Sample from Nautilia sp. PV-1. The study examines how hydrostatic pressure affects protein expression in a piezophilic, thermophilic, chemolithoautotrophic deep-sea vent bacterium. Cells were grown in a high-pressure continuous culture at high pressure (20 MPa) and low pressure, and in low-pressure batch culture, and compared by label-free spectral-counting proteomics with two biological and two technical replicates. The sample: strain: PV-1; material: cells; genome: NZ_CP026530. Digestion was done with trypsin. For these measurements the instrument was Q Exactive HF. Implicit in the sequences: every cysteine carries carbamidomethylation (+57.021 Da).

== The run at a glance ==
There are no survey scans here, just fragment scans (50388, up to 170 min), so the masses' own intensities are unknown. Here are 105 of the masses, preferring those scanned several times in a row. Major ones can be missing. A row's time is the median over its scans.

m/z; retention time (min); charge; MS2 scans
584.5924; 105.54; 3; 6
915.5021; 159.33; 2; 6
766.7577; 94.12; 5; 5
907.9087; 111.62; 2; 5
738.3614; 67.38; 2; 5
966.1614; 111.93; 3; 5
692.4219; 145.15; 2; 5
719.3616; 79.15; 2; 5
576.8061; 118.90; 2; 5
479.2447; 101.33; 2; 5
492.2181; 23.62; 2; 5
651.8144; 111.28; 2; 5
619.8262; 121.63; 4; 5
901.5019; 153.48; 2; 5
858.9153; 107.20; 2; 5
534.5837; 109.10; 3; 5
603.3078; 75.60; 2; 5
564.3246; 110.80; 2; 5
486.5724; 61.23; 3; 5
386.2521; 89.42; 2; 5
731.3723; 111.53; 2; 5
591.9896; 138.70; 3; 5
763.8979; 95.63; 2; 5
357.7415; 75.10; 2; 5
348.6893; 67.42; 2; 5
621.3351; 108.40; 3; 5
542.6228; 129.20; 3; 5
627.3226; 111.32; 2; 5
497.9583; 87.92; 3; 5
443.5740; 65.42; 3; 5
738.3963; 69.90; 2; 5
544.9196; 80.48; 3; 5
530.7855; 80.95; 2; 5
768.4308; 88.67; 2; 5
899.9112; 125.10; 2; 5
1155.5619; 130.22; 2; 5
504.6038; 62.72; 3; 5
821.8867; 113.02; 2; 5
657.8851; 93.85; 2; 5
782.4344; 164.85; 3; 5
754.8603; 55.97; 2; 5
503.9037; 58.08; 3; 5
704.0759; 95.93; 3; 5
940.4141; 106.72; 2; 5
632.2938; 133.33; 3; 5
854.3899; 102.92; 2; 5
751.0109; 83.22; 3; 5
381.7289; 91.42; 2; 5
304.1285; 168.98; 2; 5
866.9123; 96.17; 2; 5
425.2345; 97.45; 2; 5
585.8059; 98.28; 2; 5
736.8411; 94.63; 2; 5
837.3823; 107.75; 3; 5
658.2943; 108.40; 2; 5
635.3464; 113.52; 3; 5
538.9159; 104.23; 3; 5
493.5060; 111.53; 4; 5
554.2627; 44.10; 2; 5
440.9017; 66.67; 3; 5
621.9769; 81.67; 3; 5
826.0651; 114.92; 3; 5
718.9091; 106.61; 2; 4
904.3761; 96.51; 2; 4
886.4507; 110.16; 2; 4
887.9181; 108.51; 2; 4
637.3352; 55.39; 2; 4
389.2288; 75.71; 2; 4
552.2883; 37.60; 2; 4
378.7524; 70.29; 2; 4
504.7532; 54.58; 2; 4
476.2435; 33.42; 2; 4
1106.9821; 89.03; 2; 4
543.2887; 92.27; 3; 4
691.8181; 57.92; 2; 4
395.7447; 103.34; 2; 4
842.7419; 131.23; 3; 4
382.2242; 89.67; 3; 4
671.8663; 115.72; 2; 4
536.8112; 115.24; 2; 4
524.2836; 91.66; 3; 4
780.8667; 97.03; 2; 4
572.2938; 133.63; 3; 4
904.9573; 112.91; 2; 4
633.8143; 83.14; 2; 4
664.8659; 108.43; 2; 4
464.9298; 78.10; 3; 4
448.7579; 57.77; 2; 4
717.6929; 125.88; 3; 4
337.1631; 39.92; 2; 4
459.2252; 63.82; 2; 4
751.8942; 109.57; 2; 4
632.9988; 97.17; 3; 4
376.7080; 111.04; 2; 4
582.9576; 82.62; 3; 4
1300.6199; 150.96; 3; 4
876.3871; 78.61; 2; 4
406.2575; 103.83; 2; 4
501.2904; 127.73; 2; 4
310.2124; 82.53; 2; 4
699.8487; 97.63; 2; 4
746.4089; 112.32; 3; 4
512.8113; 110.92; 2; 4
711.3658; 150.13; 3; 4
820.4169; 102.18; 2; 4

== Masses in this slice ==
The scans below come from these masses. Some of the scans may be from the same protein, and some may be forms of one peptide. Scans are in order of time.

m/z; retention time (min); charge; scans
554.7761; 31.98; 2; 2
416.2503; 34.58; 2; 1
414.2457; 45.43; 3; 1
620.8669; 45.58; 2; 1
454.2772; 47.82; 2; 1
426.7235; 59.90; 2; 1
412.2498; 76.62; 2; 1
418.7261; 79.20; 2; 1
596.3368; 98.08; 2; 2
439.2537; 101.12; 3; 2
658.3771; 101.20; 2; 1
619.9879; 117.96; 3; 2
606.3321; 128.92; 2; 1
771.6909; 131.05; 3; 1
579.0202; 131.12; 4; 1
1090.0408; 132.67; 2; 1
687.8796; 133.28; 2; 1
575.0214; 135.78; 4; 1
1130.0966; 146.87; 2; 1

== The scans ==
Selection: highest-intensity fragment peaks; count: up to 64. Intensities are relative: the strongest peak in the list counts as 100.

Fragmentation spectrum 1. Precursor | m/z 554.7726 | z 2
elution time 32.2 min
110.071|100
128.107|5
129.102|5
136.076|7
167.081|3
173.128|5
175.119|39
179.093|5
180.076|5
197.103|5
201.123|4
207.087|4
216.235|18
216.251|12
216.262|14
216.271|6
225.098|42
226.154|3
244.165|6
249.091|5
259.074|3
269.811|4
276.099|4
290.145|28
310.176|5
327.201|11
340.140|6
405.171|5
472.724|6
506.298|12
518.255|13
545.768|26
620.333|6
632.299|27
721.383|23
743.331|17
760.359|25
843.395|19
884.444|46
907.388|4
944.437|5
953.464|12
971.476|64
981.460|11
Possible identities:
1. HSYTSSSALR - 0.99
Protein: GTP cyclohydrolase 1 (folE, B9L6X5, Nautilia profundicola)
Fragment matches: y1 at 175.119; y6 at 620.333; y7 at 721.383; y8 at 884.444; y9 at 971.476; b2 at 225.098; y9-H2O at 953.464; b2-H2O at 207.087; a2 at 197.103; parent-H2O++ at 545.768; immonium H at 110.071; immonium Y at 136.076

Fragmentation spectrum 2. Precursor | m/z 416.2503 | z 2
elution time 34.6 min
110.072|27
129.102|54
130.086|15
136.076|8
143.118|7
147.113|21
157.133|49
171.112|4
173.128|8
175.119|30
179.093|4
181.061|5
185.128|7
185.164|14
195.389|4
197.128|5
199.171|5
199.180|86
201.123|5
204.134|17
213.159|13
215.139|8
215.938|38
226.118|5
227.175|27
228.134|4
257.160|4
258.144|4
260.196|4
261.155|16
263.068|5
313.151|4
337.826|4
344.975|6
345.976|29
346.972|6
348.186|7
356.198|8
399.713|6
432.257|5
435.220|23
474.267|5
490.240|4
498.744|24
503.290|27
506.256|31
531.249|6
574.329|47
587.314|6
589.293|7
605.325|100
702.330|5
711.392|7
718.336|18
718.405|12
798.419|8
Possible identities:
1. IIVASSNK - 0.99
Protein: dITP/XTP pyrophosphatase (NAMH_1434, B9L638, Nautilia profundicola)
Fragment matches: y1 at 147.113; y2 at 261.155; y3 at 348.186; y4 at 435.220; y5 at 506.256; y6 at 605.325; y7 at 718.405; b2 at 227.175; y1-H2O at 129.102; y1-NH3 at 130.086; y6-H2O at 587.314; a2 at 199.180; int VAS at 258.144
Looks chimeric with: ALDM[Oxidation]SHAASAVR (3+), giving y1 at 175.119; b2 at 185.128; y4 at 432.257; y5 at 503.290; y6 at 574.329; y7 at 711.392; y8 at 798.419

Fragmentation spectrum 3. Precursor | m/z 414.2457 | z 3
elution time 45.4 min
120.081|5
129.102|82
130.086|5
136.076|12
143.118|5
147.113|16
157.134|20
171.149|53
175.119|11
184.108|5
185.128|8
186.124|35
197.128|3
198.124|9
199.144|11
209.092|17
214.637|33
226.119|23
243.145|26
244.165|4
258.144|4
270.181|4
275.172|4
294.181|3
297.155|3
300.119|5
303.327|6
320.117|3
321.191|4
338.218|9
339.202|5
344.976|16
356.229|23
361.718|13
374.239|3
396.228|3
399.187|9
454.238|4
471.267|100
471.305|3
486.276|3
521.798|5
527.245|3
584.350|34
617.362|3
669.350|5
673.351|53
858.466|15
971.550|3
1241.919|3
Possible identities:
1. VVALGKPSDVQK - 0.99
Protein: ADP/GDP-polyphosphate phosphotransferase (NAMH_0785, B9L980, Nautilia profundicola)
Fragment matches: y1 at 147.113; y2 at 275.172; y3 at 374.239; y6 at 673.351; y8 at 858.466; y9 at 971.550; y9++ at 486.276; y10++ at 521.798; b2 at 199.144; b3 at 270.181; y1-H2O at 129.102; y1-NH3 at 130.086; y2-NH3 at 258.144; y3-H2O at 356.229; a2 at 171.149; int PSD at 300.119; int PSDV at 399.187; int PSDVQ at 527.245

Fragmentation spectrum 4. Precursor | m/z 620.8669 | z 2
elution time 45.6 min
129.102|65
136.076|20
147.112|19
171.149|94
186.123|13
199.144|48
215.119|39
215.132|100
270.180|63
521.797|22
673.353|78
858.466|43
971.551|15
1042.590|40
The same neutral mass as scan 3, at another charge and at about the same time. Shared peaks include scan 3's b2, b3, y1, y6, y8, y9 and y10++.
Possible identities:
1. VVALGKPSDVQK - 0.90
Protein: ADP/GDP-polyphosphate phosphotransferase (NAMH_0785, B9L980, Nautilia profundicola)
Fragment matches: y1 at 147.112; y6 at 673.353; y8 at 858.466; y9 at 971.551; y10 at 1042.590; y10++ at 521.797; b2 at 199.144; b3 at 270.180; y1-H2O at 129.102; a2 at 171.149; int GK at 186.123

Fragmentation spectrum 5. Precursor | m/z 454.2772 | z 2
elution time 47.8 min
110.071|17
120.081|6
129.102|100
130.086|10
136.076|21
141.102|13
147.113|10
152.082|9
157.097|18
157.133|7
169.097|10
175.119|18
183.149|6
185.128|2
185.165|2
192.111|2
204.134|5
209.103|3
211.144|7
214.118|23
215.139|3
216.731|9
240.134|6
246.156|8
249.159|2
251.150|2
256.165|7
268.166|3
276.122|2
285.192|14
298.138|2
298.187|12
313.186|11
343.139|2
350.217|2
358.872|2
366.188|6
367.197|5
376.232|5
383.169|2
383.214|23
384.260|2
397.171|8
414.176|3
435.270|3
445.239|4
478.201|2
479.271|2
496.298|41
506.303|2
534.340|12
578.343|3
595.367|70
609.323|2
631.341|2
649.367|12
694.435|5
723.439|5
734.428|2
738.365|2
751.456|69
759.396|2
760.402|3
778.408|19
Possible identities:
1. GVGVVIHAR - 0.99
Protein: GTP cyclohydrolase 1 (folE, B9L6X5, Nautilia profundicola)
Fragment matches: y1 at 175.119; y2 at 246.156; y3 at 383.214; y4 at 496.298; y5 at 595.367; y5++ at 298.187; y6 at 694.435; y7 at 751.456; y7++ at 376.232; b2 at 157.097; b3 at 214.118; b4 at 313.186; y3-NH3 at 366.188; y4-NH3 at 479.271; y5-NH3 at 578.343; y7-NH3 at 734.428; a2 at 129.102; a4 at 285.192; int HA at 209.103; int IH at 251.150; int VGV at 256.165; int VIH at 350.217; immonium H at 110.071

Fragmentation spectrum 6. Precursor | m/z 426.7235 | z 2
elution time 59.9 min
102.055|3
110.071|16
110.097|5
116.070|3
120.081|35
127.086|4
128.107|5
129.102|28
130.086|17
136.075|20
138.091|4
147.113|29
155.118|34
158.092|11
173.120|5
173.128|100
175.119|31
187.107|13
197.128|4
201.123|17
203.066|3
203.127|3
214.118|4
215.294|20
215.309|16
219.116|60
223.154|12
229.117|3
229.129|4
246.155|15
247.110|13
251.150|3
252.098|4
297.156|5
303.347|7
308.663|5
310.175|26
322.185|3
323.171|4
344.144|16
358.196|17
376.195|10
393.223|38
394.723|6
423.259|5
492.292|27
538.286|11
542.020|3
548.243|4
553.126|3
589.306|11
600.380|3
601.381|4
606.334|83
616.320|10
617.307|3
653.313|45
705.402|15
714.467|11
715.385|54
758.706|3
Possible identities:
1. M[Oxidation]VNVFAR - 0.99
Protein: GTP cyclohydrolase 1 (folE, B9L6X5, Nautilia profundicola)
Fragment matches: y1 at 175.119; y2 at 246.155; y3 at 393.223; y4 at 492.292; y5 at 606.334; y6 at 705.402; b2 at 247.110; y1-NH3 at 158.092; y2-NH3 at 229.129; y3-NH3 at 376.195; y5-NH3 at 589.306; b3-CH4SO at 297.156; a2 at 219.116; parent-CH4SO++ at 394.723; immonium F at 120.081

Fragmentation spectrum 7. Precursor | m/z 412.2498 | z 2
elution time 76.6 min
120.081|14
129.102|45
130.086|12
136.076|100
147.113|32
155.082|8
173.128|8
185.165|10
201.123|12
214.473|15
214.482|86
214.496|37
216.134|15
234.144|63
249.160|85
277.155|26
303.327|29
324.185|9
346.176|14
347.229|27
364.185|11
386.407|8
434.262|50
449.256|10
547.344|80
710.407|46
Possible identities:
1. IYLSISK - 0.99
Protein: ADP/GDP-polyphosphate phosphotransferase (NAMH_0785, B9L980, Nautilia profundicola)
Fragment matches: y1 at 147.113; y2 at 234.144; y3 at 347.229; y4 at 434.262; y5 at 547.344; y6 at 710.407; b2 at 277.155; y1-H2O at 129.102; y1-NH3 at 130.086; y2-H2O at 216.134; a2 at 249.160; int LS-CO at 173.128; int LS at 201.123; int YLS-H2O at 346.176; int YLS at 364.185; immonium Y at 136.076

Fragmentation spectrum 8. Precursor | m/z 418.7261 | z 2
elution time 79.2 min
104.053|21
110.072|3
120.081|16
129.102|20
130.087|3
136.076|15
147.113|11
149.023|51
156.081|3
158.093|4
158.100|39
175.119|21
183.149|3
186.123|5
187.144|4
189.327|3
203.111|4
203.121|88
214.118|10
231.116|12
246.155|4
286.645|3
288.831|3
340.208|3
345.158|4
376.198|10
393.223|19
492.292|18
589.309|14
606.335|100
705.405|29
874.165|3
Relative to scan 6, the neutral mass is about 15.99 Da lighter. The peaks in common include scan 6's y1, y2, y3, y4, y5 and y6. Shifted by that mass: scan 6's b2 to 231.116.
Possible identities:
1. MVNVFAR - 0.99
Protein: GTP cyclohydrolase 1 (folE, B9L6X5, Nautilia profundicola)
Fragment matches: y1 at 175.119; y2 at 246.155; y3 at 393.223; y4 at 492.292; y5 at 606.335; y6 at 705.405; b2 at 231.116; b3 at 345.158; y1-NH3 at 158.093; y3-NH3 at 376.198; y5-NH3 at 589.309; a2 at 203.121; int VN-CO at 186.123; int VN at 214.118; immonium M at 104.053; immonium F at 120.081

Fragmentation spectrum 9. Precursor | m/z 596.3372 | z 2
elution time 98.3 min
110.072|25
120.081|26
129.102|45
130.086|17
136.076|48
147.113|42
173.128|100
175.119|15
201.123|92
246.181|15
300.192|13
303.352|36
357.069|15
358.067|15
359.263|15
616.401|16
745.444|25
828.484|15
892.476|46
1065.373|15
Possible identities:
1. SLVM[Oxidation]EGSILVK - 0.99
Protein: ADP/GDP-polyphosphate phosphotransferase (NAMH_0785, B9L980, Nautilia profundicola)
Fragment matches: y1 at 147.113; y2 at 246.181; y3 at 359.263; y6 at 616.401; y7 at 745.444; y8 at 892.476; b2 at 201.123; b3 at 300.192; y1-H2O at 129.102; y1-NH3 at 130.086; y8-CH4SO at 828.484; a2 at 173.128

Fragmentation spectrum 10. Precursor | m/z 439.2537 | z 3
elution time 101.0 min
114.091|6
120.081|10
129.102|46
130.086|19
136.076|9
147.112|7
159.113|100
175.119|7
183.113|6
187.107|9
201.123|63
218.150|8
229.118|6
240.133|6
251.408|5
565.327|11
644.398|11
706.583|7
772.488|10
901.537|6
Possible identities:
1. SVDLEKLELAAK - 0.99
Protein: GTP cyclohydrolase 1 (folE, B9L6X5, Nautilia profundicola)
Fragment matches: y1 at 147.112; y2 at 218.150; y6 at 644.398; y7 at 772.488; y8 at 901.537; y10++ at 565.327; b2 at 187.107; y1-H2O at 129.102; y1-NH3 at 130.086; y2-NH3 at 201.123; a2 at 159.113; int DL at 229.118

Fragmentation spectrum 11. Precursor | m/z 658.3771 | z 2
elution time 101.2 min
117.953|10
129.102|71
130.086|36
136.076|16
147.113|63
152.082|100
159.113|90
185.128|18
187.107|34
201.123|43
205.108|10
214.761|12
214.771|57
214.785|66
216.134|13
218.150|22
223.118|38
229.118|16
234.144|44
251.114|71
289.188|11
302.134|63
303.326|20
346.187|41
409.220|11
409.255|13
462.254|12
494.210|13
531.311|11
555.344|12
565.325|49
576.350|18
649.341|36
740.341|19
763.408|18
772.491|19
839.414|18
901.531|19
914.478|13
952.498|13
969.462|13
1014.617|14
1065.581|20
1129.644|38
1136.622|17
Same neutral mass as scan 10, at another charge and at about the same time. The peaks in common include scan 10's b2, y1, y2, y7, y8 and y10++.
Possible identities:
1. SVDLEKLELAAK - 0.99
Protein: GTP cyclohydrolase 1 (folE, B9L6X5, Nautilia profundicola)
Fragment matches: y1 at 147.113; y2 at 218.150; y3 at 289.188; y5 at 531.311; y7 at 772.491; y8 at 901.531; y9 at 1014.617; y10 at 1129.644; y10++ at 565.325; b2 at 187.107; b3 at 302.134; b8 at 914.478; y1-H2O at 129.102; y1-NH3 at 130.086; y2-NH3 at 201.123; a2 at 159.113

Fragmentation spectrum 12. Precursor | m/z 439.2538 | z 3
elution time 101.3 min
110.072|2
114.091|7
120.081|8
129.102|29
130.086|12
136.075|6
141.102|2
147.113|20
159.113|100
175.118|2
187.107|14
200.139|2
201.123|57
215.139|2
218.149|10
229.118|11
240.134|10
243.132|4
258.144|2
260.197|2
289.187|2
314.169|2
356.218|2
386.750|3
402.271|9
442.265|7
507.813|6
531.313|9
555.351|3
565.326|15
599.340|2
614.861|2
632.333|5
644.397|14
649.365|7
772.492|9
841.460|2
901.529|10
Same neutral mass as scan 11, at another charge and at about the same time. Recurring here: that scan's b2, y1, y2, y3, y5, y7, y8 and y10++.
Possible identities:
1. SVDLEKLELAAK - 0.99
Protein: GTP cyclohydrolase 1 (folE, B9L6X5, Nautilia profundicola)
Fragment matches: y1 at 147.113; y2 at 218.149; y3 at 289.187; y4 at 402.271; y5 at 531.313; y6 at 644.397; y7 at 772.492; y7++ at 386.750; y8 at 901.529; y9++ at 507.813; y10++ at 565.326; y11++ at 614.861; b2 at 187.107; y1-H2O at 129.102; y1-NH3 at 130.086; y2-H2O at 200.139; y2-NH3 at 201.123; y8-H2O++ at 442.265; a2 at 159.113; int LE-CO at 215.139; int DL at 229.118; int EK-H2O at 240.134; int LE at 243.132; int EK at 258.144; int ELA at 314.169; int LEL at 356.218

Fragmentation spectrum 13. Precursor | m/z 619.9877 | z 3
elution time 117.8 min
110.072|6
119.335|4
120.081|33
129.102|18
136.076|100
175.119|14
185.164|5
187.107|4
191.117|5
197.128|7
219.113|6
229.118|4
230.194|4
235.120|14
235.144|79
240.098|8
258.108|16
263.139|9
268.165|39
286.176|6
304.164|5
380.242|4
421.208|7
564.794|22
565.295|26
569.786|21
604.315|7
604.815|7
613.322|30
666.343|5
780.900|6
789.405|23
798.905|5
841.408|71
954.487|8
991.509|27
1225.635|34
Possible identities:
1. YVEQLPHGGEVVLFDR - 0.90
Protein: ADP/GDP-polyphosphate phosphotransferase (NAMH_0785, B9L980, Nautilia profundicola)
Fragment matches: y1 at 175.119; y3++ at 219.113; y9 at 991.509; y10++ at 564.794; y11 at 1225.635; y11++ at 613.322; b2 at 263.139; y11-H2O++ at 604.315; y11-NH3++ at 604.815; y14-H2O++ at 789.405; a2 at 235.144; int VE at 229.118; int PH at 235.120; int EQ-H2O at 240.098; int EQ at 258.108; immonium H at 110.072; immonium F at 120.081; immonium Y at 136.076; y10++ 13C at 565.295

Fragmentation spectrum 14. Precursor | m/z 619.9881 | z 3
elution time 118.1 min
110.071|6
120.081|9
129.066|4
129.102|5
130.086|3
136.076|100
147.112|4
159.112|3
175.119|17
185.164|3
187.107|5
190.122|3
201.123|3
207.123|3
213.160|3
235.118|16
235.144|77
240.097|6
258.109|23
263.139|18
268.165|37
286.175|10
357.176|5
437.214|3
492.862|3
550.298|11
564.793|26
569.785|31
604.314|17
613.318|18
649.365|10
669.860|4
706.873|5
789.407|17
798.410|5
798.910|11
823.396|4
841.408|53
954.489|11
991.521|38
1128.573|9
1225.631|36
Same precursor as scan 13 and at about the same time. Recurring here: scan 13's b2, y1, y9, y10++, y11 and y11++.
Possible identities:
1. YVEQLPHGGEVVLFDR - 0.99
Protein: ADP/GDP-polyphosphate phosphotransferase (NAMH_0785, B9L980, Nautilia profundicola)
Fragment matches: y1 at 175.119; y3 at 437.214; y4 at 550.298; y5 at 649.365; y9 at 991.521; y10 at 1128.573; y10++ at 564.793; y11 at 1225.631; y11++ at 613.318; y12++ at 669.860; y14++ at 798.410; b2 at 263.139; y11-H2O++ at 604.314; y14-H2O++ at 789.407; a2 at 235.144; int VL-CO at 185.164; int PH-CO at 207.123; int VL at 213.160; int PH at 235.118; int EQ-H2O at 240.097; int EQ at 258.109; int VEQ at 357.176; immonium H at 110.071; immonium F at 120.081; immonium Y at 136.076

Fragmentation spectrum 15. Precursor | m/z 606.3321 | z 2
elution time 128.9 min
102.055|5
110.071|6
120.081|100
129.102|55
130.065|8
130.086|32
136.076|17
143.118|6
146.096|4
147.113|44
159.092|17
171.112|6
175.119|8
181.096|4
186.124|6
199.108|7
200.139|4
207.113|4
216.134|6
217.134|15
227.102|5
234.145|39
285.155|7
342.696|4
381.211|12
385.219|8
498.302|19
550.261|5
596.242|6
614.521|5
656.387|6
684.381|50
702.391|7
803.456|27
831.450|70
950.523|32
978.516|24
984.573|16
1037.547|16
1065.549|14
Possible identities:
1. RVEIWFFSK - 0.99
Protein: OmpA/MotB (NAMH_1161, B9LA99, Nautilia profundicola)
Fragment matches: y1 at 147.113; y2 at 234.145; y3 at 381.211; b3 at 385.219; b4 at 498.302; b5 at 684.381; b5++ at 342.696; b6 at 831.450; b7 at 978.516; b8 at 1065.549; y1-H2O at 129.102; y1-NH3 at 130.086; y2-H2O at 216.134; y8-H2O at 1037.547; a5 at 656.387; a6 at 803.456; a7 at 950.523; immonium E at 102.055; immonium F at 120.081; immonium W at 159.092

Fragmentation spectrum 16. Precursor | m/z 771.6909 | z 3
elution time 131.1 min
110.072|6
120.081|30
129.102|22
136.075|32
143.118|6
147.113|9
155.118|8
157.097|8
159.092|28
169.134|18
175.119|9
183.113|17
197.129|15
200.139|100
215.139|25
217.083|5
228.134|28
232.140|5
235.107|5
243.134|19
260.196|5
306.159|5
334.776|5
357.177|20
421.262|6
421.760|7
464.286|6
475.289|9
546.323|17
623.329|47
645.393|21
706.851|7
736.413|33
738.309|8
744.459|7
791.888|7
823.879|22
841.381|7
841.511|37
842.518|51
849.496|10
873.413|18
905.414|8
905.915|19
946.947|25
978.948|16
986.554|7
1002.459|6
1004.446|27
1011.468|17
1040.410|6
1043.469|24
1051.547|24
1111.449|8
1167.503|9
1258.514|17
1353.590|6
Possible identities:
1. NIEFYSM[Oxidation]CEHHILPFFGR - 0.99
Protein: GTP cyclohydrolase 1 (folE, B9L6X5, Nautilia profundicola)
Fragment matches: y1 at 175.119; y2 at 232.140; y5 at 623.329; y6 at 736.413; y7 at 849.496; y8 at 986.554; y11++ at 706.851; y13++ at 823.879; y14++ at 905.414; y15++ at 978.948; y16++ at 1043.469; b2 at 228.134; b3 at 357.177; y13-CH4SO++ at 791.888; y14-CH4SO++ at 873.413; y15-CH4SO++ at 946.947; y16-CH4SO++ at 1011.468; a2 at 200.139; int IE-CO at 215.139; int IE at 243.134; immonium H at 110.072; immonium F at 120.081; immonium Y at 136.075

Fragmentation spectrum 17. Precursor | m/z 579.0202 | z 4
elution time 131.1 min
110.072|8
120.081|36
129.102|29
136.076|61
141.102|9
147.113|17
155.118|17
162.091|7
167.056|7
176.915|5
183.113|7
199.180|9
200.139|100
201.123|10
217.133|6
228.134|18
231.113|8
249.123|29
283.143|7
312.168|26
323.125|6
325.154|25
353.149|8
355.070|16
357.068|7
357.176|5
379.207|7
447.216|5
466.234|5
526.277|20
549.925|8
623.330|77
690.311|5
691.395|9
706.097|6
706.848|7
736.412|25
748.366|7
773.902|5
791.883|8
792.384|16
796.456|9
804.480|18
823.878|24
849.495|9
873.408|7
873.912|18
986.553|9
The same neutral mass as scan 16, at another charge and at about the same time. Shared peaks include that scan's b2, b3, y5, y6, y7, y8, y11++ and y13++.
Possible identities:
1. NIEFYSM[Oxidation]CEHHILPFFGR - 0.99
Protein: GTP cyclohydrolase 1 (folE, B9L6X5, Nautilia profundicola)
Fragment matches: y3 at 379.207; y4 at 526.277; y5 at 623.330; y5++ at 312.168; y6 at 736.412; y7 at 849.495; y8 at 986.553; y11++ at 706.848; y13++ at 823.878; b2 at 228.134; b3 at 357.176; y13-CH4SO++ at 791.883; a2 at 200.139; immonium H at 110.072; immonium F at 120.081; immonium Y at 136.076

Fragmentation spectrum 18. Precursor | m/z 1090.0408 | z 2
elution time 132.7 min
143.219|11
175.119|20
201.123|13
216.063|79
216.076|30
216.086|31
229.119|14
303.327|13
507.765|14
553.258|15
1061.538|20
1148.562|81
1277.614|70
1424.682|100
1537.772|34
Possible identities:
1. EVLNDALFESTNNEMVVVR - 0.90
Protein: GTP cyclohydrolase 1 (folE, B9L6X5, Nautilia profundicola)
Fragment matches: y1 at 175.119; y9 at 1061.538; y10 at 1148.562; y11 at 1277.614; y12 at 1424.682; y13 at 1537.772; b2 at 229.119; b5-H2O at 553.258; a2 at 201.123

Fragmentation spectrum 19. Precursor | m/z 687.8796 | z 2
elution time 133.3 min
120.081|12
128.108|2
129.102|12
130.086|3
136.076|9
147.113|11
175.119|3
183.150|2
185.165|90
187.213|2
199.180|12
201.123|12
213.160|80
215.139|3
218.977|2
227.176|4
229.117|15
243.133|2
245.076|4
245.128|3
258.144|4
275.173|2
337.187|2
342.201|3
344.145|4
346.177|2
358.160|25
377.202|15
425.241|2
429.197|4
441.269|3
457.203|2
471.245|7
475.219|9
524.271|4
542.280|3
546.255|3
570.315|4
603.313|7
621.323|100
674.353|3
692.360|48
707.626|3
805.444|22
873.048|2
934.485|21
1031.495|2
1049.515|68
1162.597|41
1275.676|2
Possible identities:
1. VLIDELAPFTEK - 0.99
Protein: Alcohol dehydrogenase (NAMH_0724, B9L920, Nautilia profundicola)
Fragment matches: y1 at 147.113; y3 at 377.202; y4 at 524.271; y5 at 621.323; y6 at 692.360; y7 at 805.444; y8 at 934.485; y9 at 1049.515; y10 at 1162.597; y11 at 1275.676; b2 at 213.160; b4 at 441.269; b5 at 570.315; y1-H2O at 129.102; y1-NH3 at 130.086; y2-H2O at 258.144; y5-H2O at 603.313; y6-H2O at 674.353; y9-H2O at 1031.495; a2 at 185.165; int LI-CO at 199.180; int ID-CO at 201.123; int EL-CO at 215.139; int LI at 227.176; int ID at 229.117; int EL at 243.133; int DE at 245.076; int PF at 245.128; int LID at 342.201; int PFT at 346.177; int IDE at 358.160; int DELA at 429.197; int LIDE at 471.245; int PFTE at 475.219; immonium F at 120.081

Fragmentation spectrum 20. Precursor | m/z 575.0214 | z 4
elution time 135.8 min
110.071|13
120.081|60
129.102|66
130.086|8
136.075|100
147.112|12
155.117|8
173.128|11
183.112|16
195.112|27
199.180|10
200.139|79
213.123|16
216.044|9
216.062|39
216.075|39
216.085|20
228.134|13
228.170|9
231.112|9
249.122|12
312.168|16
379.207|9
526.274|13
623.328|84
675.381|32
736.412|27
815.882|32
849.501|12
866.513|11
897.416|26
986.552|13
Relative to scan 16, this peptide measures about 15.99 Da lighter. Shared peaks include that scan's b2, y5, y6, y7 and y8. Shifted by that mass, divided by the ion's charge: that scan's y13++ to 815.882, y14++ to 897.416.
Possible identities:
1. NIEFYSMCEHHILPFFGR - 0.99
Protein: GTP cyclohydrolase 1 (folE, B9L6X5, Nautilia profundicola)
Fragment matches: y3 at 379.207; y4 at 526.274; y5 at 623.328; y5++ at 312.168; y6 at 736.412; y7 at 849.501; y8 at 986.552; y13++ at 815.882; y14++ at 897.416; b2 at 228.134; a2 at 200.139; immonium H at 110.071; immonium F at 120.081; immonium Y at 136.075

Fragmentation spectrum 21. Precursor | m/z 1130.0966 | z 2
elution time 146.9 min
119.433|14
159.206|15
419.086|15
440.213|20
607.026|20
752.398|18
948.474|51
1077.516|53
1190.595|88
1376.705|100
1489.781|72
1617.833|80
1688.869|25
Possible identities:
1. EAIGSLAGALSVLEGGTQTE[Methyl]VSR - 0.30
Protein: OmpA/MotB (NAMH_1161, B9LA99, Nautilia profundicola), if the peptide is right
Fragment matches: y9 at 948.474; y10 at 1077.516; y11 at 1190.595; y13 at 1376.705; y14 at 1489.781; y16 at 1617.833; y17 at 1688.869; b5-H2O at 440.213; b9-H2O at 752.398

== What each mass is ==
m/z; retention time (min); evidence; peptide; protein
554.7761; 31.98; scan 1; HSYTSSSALR; folE
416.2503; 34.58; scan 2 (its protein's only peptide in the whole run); IIVASSNK; NAMH_1434 (rests on one peptide)
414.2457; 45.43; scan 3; VVALGKPSDVQK; ADP/GDP-polyphosphate phosphotransferase (B9L980)
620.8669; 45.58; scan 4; VVALGKPSDVQK; ADP/GDP-polyphosphate phosphotransferase (B9L980)
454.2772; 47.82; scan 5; GVGVVIHAR; folE
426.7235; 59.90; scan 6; M[Oxidation]VNVFAR; folE
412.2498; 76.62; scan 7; IYLSISK; ADP/GDP-polyphosphate phosphotransferase (B9L980)
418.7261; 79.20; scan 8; MVNVFAR; folE
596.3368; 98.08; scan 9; SLVM[Oxidation]EGSILVK; ADP/GDP-polyphosphate phosphotransferase (B9L980)
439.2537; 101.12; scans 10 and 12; SVDLEKLELAAK; folE
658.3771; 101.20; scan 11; SVDLEKLELAAK; folE
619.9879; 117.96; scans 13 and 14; YVEQLPHGGEVVLFDR; ADP/GDP-polyphosphate phosphotransferase (B9L980)
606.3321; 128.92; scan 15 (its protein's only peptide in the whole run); RVEIWFFSK; OmpA/MotB (B9LA99) (rests on one peptide)
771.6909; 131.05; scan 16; NIEFYSM[Oxidation]CEHHILPFFGR; folE
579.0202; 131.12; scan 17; NIEFYSM[Oxidation]CEHHILPFFGR; folE
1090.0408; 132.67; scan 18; EVLNDALFESTNNEMVVVR; folE
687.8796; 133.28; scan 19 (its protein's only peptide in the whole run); VLIDELAPFTEK; Alcohol dehydrogenase (B9L920) (rests on one peptide)
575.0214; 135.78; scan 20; NIEFYSMCEHHILPFFGR; folE
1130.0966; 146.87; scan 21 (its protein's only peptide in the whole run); EAIGSLAGALSVLEGGTQTE[Methyl]VSR (only a guess); OmpA/MotB (B9LA99), if the peptide is right (rests on one peptide)

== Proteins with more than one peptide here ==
- Scans 1, 5, 6, 8, 10, 11, 12, 16, 17, 18 and 20: 6 peptides of GTP cyclohydrolase 1 (folE, B9L6X5, Nautilia profundicola). These scans cover residues 2-13, 52-88, 108-114, 138-146 and 159-168 of its 192 residues.
- Scans 3, 4, 7, 9, 13 and 14: 4 peptides of ADP/GDP-polyphosphate phosphotransferase (NAMH_0785, B9L980, Nautilia profundicola). These scans cover residues 102-113, 121-136 and 169-186 of its 301 residues.